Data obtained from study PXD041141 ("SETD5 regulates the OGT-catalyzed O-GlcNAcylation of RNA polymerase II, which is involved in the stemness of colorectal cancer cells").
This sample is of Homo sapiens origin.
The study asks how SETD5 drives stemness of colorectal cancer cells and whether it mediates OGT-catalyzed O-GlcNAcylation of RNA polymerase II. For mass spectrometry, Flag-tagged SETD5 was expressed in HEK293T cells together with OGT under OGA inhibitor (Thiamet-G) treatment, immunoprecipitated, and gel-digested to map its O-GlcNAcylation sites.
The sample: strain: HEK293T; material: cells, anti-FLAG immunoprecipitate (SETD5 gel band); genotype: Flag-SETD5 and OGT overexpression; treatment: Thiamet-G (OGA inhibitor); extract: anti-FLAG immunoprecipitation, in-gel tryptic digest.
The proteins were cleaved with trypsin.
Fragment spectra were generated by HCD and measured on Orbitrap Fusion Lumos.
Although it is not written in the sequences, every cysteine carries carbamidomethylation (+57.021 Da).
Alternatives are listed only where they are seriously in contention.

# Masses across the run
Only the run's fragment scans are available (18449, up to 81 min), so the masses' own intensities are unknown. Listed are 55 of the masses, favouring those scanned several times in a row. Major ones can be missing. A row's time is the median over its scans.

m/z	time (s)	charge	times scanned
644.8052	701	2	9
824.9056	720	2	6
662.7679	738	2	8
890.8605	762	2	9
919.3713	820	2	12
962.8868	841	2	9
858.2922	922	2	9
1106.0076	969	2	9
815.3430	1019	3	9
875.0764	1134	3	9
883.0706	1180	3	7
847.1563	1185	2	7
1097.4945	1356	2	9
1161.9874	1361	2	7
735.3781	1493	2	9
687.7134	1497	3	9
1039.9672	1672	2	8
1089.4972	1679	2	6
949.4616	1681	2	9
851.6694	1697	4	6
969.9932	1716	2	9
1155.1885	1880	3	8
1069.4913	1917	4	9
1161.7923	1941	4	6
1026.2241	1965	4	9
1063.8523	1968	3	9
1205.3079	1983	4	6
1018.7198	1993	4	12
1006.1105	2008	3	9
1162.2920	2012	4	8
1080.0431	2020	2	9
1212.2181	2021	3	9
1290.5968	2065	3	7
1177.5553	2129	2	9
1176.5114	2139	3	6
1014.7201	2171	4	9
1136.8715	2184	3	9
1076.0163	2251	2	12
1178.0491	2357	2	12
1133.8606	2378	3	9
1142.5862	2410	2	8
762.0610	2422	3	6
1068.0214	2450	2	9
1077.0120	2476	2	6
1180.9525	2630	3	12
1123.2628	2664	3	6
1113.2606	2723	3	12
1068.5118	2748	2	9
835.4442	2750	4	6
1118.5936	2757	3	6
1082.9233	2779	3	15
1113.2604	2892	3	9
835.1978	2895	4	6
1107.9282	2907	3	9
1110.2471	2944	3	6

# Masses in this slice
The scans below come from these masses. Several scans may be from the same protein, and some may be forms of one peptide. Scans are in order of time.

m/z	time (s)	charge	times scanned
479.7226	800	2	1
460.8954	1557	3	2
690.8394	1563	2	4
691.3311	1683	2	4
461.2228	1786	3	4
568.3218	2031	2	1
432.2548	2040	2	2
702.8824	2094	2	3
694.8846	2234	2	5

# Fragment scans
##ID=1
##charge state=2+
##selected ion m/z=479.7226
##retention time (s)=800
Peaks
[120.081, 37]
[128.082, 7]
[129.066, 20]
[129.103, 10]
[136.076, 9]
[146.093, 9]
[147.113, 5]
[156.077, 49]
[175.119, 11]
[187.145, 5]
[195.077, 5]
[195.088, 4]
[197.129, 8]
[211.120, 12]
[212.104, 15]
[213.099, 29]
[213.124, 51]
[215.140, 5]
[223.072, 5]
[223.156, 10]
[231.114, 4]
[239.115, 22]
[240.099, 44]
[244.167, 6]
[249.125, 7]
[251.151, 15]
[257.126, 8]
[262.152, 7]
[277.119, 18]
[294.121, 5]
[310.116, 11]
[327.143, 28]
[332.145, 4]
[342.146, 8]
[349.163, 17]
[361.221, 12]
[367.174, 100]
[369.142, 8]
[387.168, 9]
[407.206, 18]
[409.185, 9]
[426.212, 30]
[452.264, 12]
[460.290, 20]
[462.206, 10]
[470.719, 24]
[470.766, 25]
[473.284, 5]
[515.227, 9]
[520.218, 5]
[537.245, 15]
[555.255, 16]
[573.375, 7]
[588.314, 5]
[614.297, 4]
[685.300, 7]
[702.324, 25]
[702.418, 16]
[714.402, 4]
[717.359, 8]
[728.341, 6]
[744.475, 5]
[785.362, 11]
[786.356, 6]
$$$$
Peptide matches:
1) QQFEVNGH, secure, 99%
Ions assigned: 120.081 imm F, 156.077 y1, 195.088 y2-H2O, 213.099 y2, 239.115 b2-H2O, 240.099 b2-NH3, 249.125 FE-CO internal, 257.126 b2, 277.119 FE internal, 310.116 y3-NH3, 327.143 y3, 387.168 b3-NH3, 409.185 y4-NH3, 426.212 y4, 470.719 prec-H2O(2+), 515.227 b4-H2O, 537.245 y5-H2O, 555.255 y5, 614.297 b5-H2O, 685.300 y6-NH3, 702.324 y6, 728.341 b6-H2O, 785.362 b7-H2O

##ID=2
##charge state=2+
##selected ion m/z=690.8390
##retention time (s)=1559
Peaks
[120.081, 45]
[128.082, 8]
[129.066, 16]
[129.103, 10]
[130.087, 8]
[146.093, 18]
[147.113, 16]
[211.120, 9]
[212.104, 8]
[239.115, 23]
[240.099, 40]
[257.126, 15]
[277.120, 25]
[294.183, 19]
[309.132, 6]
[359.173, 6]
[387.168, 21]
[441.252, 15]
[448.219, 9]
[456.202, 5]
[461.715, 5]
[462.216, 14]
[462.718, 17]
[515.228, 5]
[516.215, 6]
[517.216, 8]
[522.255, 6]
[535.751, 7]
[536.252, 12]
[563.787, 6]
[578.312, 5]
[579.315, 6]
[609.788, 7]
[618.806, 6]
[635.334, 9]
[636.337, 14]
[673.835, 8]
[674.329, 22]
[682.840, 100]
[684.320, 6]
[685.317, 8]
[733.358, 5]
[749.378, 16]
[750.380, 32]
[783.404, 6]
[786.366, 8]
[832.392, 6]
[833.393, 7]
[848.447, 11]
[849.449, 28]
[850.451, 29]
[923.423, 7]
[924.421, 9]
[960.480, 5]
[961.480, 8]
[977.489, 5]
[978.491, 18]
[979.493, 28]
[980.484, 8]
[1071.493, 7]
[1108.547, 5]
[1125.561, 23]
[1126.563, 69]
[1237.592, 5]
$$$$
Against scan 1, this peptide measures about 422.23 Da heavier. The peaks in common include scan 1's b2. Shifted by that mass: scan 1's y1 to 578.312 (y4 here), y2 to 635.334 (y5 here), y3 to 749.378 (y6 here), y4 to 848.447 (y7 here), y5 to 977.489 (y8 here).
Peptide matches:
1) QQFEVNGHFFK, secure, 99%
Ions assigned: 120.081 imm F, 129.103 y1-H2O, 130.087 y1-NH3, 147.113 y1, 239.115 b2-H2O, 240.099 b2-NH3, 257.126 b2, 294.183 y2, 309.132 NGH internal, 387.168 b3-NH3, 441.252 y3, 456.202 NGHF internal, 461.715 b8-H2O(2+), 515.228 b4-H2O, 516.215 b4-NH3, 578.312 y4, 635.334 y5, 749.378 y6, 848.447 y7, 977.489 y8

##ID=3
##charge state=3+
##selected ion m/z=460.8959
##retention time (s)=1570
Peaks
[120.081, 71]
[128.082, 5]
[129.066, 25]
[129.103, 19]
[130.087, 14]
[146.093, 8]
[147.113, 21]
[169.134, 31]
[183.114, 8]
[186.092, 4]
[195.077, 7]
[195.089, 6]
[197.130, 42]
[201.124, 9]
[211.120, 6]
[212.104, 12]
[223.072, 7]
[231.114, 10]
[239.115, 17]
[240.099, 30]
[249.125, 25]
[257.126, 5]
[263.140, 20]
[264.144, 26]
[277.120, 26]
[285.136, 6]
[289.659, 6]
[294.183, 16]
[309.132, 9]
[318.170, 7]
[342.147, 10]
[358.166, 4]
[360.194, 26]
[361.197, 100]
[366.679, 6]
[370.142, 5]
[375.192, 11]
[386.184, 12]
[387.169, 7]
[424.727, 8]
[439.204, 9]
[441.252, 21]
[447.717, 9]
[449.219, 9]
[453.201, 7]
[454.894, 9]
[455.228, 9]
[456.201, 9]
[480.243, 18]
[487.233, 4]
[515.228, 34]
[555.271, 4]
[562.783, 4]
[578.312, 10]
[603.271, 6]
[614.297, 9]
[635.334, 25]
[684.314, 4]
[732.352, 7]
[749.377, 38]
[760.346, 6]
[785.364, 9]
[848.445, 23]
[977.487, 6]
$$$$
The same neutral mass as scan 2, in a different charge state and at about the same time. Shared peaks include scan 2's y1, y2, y3, y4, y5, y6, y7 and y8.
Peptide matches:
1) QQFEVNGHFFK, secure, 99%
Ions assigned: 120.081 imm F, 129.103 y1-H2O, 130.087 y1-NH3, 147.113 y1, 195.089 GH internal, 239.115 b2-H2O, 240.099 b2-NH3, 249.125 FE-CO internal, 257.126 b2, 277.120 FE internal, 285.136 HF internal, 289.659 y4(2+), 294.183 y2, 309.132 NGH internal, 318.170 y5(2+), 366.679 y6-NH3(2+), 375.192 y6(2+), 386.184 b3-H2O, 387.169 b3-NH3, 424.727 y7(2+), 441.252 y3, 454.894 prec-H2O(3+), 455.228 prec-H2O(3+) iso1, 456.201 NGHF internal, 480.243 y8-H2O(2+), 515.228 b4-H2O, 562.783 y9(2+), 578.312 y4, 614.297 b5-H2O, 635.334 y5, 732.352 y6-NH3, 749.377 y6, 785.364 b7-H2O, 848.445 y7, 977.487 y8

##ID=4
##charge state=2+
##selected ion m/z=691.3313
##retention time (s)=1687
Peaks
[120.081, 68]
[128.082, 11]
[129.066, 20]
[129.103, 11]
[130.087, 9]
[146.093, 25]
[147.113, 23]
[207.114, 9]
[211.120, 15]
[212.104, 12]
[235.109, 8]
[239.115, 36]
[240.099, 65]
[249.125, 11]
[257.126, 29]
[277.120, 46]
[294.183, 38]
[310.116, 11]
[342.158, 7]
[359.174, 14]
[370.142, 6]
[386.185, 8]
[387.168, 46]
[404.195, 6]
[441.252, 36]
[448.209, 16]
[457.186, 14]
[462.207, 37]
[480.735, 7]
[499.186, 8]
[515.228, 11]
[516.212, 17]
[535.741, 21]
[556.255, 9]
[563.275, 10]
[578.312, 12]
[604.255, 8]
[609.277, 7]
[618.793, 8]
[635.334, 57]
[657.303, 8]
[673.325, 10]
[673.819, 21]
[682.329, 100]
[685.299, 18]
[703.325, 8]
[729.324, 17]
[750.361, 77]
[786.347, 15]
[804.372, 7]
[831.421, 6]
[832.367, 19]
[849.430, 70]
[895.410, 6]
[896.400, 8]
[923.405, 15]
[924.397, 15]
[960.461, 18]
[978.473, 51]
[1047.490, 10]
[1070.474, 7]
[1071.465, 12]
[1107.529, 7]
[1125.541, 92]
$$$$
Against scan 3, the neutral mass is about 0.98 Da heavier. Recurring here: that scan's b2, y1, y2, y3, y4 and y5. Moved by the same mass, divided by the ion's charge: scan 3's y6 to 750.361, y7 to 849.430, y8 to 978.473, y9(2+) to 563.275.
Peptide matches:
1) QQFEVN(deam)GHFFK, secure, 99%
Ions assigned: 120.081 imm F, 129.103 y1-H2O, 130.087 y1-NH3, 147.113 y1, 239.115 b2-H2O, 240.099 b2-NH3, 249.125 FE-CO internal, 257.126 b2, 277.120 FE internal, 294.183 y2, 310.116 N(deam)GH internal, 342.158 GHF internal, 386.185 b3-H2O, 387.168 b3-NH3, 404.195 b3, 441.252 y3, 457.186 N(deam)GHF internal, 462.207 b8-H2O(2+), 480.735 y8-H2O(2+), 515.228 b4-H2O, 516.212 b4-NH3, 535.741 b9-H2O(2+), 563.275 y9(2+), 578.312 y4, 609.277 b10-H2O(2+), 618.793 y10-NH3(2+), 635.334 y5, 682.329 prec-H2O(2+), 729.324 b6-H2O, 750.361 y6, 786.347 b7-H2O, 849.430 y7, 923.405 b8-H2O, 924.397 b8-NH3, 960.461 y8-H2O, 978.473 y8, 1070.474 b9-H2O, 1071.465 b9-NH3, 1107.529 y9-H2O, 1125.541 y9

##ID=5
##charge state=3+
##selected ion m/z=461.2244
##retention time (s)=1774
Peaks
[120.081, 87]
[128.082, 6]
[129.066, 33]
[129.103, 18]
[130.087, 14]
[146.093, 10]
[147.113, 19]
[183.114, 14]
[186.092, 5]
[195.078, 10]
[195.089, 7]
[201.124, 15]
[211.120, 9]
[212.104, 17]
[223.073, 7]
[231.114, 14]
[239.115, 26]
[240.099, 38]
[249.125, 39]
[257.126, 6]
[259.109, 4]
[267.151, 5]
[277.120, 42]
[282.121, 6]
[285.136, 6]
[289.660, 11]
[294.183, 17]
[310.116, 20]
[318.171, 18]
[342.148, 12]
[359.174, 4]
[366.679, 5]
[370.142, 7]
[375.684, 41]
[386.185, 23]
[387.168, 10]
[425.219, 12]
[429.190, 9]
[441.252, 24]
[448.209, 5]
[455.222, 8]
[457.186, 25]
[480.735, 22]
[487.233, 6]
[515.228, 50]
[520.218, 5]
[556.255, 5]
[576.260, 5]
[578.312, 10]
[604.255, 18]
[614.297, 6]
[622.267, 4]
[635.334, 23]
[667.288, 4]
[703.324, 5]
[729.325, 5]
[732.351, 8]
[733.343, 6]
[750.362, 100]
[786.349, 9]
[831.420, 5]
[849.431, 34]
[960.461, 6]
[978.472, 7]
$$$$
Same neutral mass as scan 4, at another charge. The peaks in common include scan 4's y1, y2, y3, y4, y5, y6, y7 and y8.
Peptide matches:
1) QQFEVN(deam)GHFFK, secure, 99%
Ions assigned: 120.081 imm F, 129.103 y1-H2O, 130.087 y1-NH3, 147.113 y1, 195.089 GH internal, 239.115 b2-H2O, 240.099 b2-NH3, 249.125 FE-CO internal, 257.126 b2, 259.109 FE-H2O internal, 277.120 FE internal, 285.136 HF internal, 289.660 y4(2+), 294.183 y2, 310.116 N(deam)GH internal, 318.171 y5(2+), 375.684 y6(2+), 386.185 b3-H2O, 387.168 b3-NH3, 425.219 y7(2+), 441.252 y3, 455.222 prec-H2O(3+), 457.186 N(deam)GHF internal, 480.735 y8-H2O(2+), 515.228 b4-H2O, 578.312 y4, 614.297 b5-H2O, 635.334 y5, 729.325 b6-H2O, 750.362 y6, 786.349 b7-H2O, 849.431 y7, 960.461 y8-H2O, 978.472 y8

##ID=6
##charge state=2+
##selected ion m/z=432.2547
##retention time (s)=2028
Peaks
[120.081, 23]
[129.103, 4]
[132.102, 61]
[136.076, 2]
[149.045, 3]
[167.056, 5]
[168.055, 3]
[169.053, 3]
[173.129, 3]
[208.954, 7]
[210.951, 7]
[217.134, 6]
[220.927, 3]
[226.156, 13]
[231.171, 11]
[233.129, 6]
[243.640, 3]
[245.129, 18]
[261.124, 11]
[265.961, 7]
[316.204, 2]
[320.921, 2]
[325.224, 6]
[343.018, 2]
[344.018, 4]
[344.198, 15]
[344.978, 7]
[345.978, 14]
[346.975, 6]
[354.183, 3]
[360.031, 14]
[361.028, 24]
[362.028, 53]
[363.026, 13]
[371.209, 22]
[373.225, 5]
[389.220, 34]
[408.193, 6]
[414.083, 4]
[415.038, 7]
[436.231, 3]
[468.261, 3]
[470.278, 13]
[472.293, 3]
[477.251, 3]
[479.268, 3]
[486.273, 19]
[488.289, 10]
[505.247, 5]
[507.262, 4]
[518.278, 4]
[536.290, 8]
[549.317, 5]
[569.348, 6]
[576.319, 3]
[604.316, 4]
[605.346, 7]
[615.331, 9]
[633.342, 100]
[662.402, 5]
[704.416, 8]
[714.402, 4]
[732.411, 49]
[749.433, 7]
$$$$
Peptide matches:
1) KPYPFVL, probable, 95%
Ions assigned: 120.081 imm F, 132.102 y1, 136.076 imm Y, 217.134 PF-CO internal, 226.156 b2, 231.171 y2, 233.129 PY-CO internal, 243.640 b4(2+), 245.129 PF internal, 261.124 PY internal, 344.198 PFV internal, 371.209 b3-H2O, 389.220 b3, 408.193 YPF internal, 468.261 b4-H2O, 486.273 b4, 505.247 PYPF internal, 507.262 YPFV internal, 604.316 PYPFV internal, 605.346 a5, 615.331 b5-H2O, 633.342 b5, 704.416 a6, 714.402 b6-H2O, 732.411 b6

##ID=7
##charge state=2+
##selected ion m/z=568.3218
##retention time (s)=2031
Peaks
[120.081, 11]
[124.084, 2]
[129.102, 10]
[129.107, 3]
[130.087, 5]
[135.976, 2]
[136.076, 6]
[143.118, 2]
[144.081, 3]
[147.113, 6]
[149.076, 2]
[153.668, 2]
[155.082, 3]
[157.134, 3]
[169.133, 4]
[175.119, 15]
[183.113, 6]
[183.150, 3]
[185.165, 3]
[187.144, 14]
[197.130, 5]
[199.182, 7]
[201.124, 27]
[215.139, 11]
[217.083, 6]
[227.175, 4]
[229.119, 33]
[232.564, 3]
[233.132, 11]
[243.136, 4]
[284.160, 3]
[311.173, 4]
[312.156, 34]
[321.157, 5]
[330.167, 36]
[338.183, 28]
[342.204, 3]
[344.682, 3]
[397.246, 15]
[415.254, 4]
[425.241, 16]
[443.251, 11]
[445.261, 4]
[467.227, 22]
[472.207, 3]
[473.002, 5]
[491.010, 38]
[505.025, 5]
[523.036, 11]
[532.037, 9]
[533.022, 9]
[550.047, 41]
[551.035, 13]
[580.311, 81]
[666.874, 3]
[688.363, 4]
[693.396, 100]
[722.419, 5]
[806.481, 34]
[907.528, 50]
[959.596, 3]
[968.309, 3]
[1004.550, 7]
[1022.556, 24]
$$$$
Peptide matches:
1) LDTLIIEYR, secure, 99%
Ions assigned: 136.076 imm Y, 175.119 y1, 187.144 TL-CO internal, 197.130 TL-H2O internal, 199.182 LI-CO internal, 201.124 a2, 215.139 TL internal, 217.083 DT internal, 227.175 LI internal, 229.119 b2, 243.136 IE internal, 312.156 b3-H2O, 321.157 y2-NH3, 330.167 b3, 338.183 y2, 415.254 a4, 425.241 b4-H2O, 443.251 b4, 445.261 y7-H2O(2+), 467.227 y3, 580.311 y4, 693.396 y5, 806.481 y6, 907.528 y7, 1004.550 y8-H2O, 1022.556 y8

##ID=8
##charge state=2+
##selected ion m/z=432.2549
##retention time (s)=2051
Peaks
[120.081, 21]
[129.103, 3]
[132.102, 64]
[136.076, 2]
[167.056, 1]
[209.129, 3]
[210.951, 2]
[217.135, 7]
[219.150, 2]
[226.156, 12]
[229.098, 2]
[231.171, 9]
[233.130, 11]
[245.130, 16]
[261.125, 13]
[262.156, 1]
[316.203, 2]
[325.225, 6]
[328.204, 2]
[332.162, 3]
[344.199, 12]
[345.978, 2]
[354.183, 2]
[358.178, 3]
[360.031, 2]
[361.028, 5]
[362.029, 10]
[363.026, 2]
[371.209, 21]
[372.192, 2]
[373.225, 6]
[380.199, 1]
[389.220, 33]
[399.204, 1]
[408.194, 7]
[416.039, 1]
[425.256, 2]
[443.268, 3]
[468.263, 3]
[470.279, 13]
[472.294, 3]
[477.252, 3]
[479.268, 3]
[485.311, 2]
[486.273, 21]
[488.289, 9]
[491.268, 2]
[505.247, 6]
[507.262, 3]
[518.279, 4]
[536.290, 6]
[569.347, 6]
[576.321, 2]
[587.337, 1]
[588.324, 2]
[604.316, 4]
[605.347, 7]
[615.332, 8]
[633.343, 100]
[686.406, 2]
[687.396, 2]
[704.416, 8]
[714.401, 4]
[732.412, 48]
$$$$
Same precursor as scan 6 and at about the same time. Recurring here: that scan's b2, b3, b4, b5, b6, y1 and y2.
Peptide matches:
1) KPYPFVL, probable, 95%
Ions assigned: 120.081 imm F, 132.102 y1, 136.076 imm Y, 209.129 b2-NH3, 217.135 PF-CO internal, 226.156 b2, 231.171 y2, 233.130 PY-CO internal, 245.130 PF internal, 261.125 PY internal, 344.199 PFV internal, 358.178 PYP internal, 371.209 b3-H2O, 372.192 b3-NH3, 389.220 b3, 408.194 YPF internal, 468.263 b4-H2O, 486.273 b4, 505.247 PYPF internal, 507.262 YPFV internal, 604.316 PYPFV internal, 605.347 a5, 615.332 b5-H2O, 633.343 b5, 704.416 a6, 714.401 b6-H2O, 732.412 b6

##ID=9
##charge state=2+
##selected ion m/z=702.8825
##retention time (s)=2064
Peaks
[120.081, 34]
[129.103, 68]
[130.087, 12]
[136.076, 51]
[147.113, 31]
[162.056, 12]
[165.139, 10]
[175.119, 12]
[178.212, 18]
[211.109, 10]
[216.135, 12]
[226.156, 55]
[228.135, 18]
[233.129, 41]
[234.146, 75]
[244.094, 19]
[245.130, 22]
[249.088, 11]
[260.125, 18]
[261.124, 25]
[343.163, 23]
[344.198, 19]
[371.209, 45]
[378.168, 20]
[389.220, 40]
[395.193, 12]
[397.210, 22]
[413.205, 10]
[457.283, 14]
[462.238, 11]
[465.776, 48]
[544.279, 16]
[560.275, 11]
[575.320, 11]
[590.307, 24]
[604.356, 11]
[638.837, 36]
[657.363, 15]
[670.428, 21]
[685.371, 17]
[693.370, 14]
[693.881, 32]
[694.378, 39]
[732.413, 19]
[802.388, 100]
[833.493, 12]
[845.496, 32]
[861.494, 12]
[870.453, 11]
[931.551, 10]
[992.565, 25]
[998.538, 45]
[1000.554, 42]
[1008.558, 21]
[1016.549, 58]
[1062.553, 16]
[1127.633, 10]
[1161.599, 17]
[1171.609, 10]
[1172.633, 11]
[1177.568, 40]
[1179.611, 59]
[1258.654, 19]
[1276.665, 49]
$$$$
Peptide matches:
1) KPYP(ox)FVLFYSK, favoured, 70%
2) anything else, outside chance, 30%
Ions assigned: 120.081 imm F, 129.103 y1-H2O, 130.087 y1-NH3, 136.076 imm Y, 147.113 y1, 216.135 y2-H2O, 226.156 b2, 233.129 PY-CO internal, 234.146 y2, 261.124 PY internal, 371.209 b3-H2O, 389.220 b3, 397.210 y3, 544.279 y4, 590.307 y9(2+), 638.837 y10(2+), 657.363 y5, 693.881 prec-H2O(2+), 694.378 prec-H2O(2+) iso1, 833.493 a7, 861.494 b7, 998.538 y8-H2O, 1008.558 b8, 1016.549 y8, 1161.599 y9-H2O, 1179.611 y9, 1258.654 b10, 1276.665 y10

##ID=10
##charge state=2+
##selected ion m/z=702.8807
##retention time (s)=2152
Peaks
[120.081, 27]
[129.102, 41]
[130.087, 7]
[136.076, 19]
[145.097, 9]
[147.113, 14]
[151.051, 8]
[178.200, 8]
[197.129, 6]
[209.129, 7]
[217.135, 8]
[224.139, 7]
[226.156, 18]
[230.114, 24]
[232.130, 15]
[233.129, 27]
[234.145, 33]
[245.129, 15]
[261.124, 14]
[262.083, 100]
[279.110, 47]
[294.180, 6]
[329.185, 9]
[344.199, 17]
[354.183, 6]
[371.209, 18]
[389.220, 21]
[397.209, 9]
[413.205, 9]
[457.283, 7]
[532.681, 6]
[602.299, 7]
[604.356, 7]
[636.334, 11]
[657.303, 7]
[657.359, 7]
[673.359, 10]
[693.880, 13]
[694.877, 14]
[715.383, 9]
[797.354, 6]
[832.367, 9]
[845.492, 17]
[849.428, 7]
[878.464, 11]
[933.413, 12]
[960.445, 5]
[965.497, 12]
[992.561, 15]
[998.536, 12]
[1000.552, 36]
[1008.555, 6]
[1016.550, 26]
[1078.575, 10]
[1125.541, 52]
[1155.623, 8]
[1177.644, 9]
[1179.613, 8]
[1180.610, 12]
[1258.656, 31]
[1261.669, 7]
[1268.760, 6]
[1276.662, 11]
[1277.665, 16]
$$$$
Peptide matches: no confident match

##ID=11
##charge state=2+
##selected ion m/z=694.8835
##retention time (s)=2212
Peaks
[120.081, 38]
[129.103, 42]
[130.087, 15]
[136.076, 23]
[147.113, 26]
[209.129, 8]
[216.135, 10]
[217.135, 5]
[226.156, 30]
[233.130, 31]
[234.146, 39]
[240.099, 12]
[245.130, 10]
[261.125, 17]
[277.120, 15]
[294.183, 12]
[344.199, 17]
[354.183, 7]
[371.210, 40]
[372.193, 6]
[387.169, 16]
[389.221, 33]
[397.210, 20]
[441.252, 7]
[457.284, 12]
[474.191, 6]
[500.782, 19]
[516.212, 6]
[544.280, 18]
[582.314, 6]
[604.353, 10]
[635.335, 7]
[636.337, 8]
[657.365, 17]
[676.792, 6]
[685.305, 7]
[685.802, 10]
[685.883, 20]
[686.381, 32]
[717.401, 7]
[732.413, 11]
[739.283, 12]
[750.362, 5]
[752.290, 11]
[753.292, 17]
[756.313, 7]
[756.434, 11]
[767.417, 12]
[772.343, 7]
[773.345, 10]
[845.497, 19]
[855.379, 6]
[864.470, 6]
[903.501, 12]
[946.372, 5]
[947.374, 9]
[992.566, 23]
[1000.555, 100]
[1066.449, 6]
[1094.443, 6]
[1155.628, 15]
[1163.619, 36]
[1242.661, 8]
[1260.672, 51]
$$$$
Against scan 8, this peptide measures about 525.26 Da heavier. Recurring here: that scan's b2, b3 and b6. Moved by the same mass: scan 8's y1 to 657.365 (y5 here), y2 to 756.434 (y6 here).
Peptide matches:
1) KPYPFVLFYSK, secure, 99%
Ions assigned: 120.081 imm F, 129.103 y1-H2O, 130.087 y1-NH3, 136.076 imm Y, 147.113 y1, 209.129 b2-NH3, 216.135 y2-H2O, 217.135 PF-CO internal, 226.156 b2, 233.130 PY-CO internal, 234.146 y2, 245.130 PF internal, 261.125 PY internal, 344.199 PFV internal, 371.210 b3-H2O, 372.193 b3-NH3, 389.221 b3, 397.210 y3, 457.284 PFVL internal, 500.782 y8(2+), 544.280 y4, 582.314 y9(2+), 604.353 PFVLF internal, 657.365 y5, 685.883 prec-H2O(2+), 686.381 prec-NH3(2+), 717.401 PYPFVL internal, 732.413 b6, 756.434 y6, 767.417 PFVLFY internal, 845.497 b7, 903.501 y7, 992.566 b8, 1000.555 y8, 1155.628 b9, 1163.619 y9, 1242.661 b10, 1260.672 y10

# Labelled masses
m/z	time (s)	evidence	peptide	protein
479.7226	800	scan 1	QQFEVNGH	SETD5
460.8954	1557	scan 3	QQFEVNGHFFK	SETD5
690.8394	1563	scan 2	QQFEVNGHFFK	SETD5
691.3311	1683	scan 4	QQFEVN(deam)GHFFK	SETD5
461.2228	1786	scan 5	QQFEVN(deam)GHFFK	SETD5
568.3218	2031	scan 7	LDTLIIEYR	SETD5
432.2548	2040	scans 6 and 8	KPYPFVL	SETD5
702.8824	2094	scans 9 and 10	KPYP(ox)FVLFYSK (uncertain)	SETD5, if the peptide is right
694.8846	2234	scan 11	KPYPFVLFYSK	SETD5

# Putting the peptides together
- Scans 1, 2, 3, 4, 5, 6, 7, 8 and 11: 5 peptides of Histone-lysine N-methyltransferase SETD5 (SETD5, Q9C0A6). These scans cover residues 294-302 and 309-330 of its 1442 residues. Scan 9 may belong here too.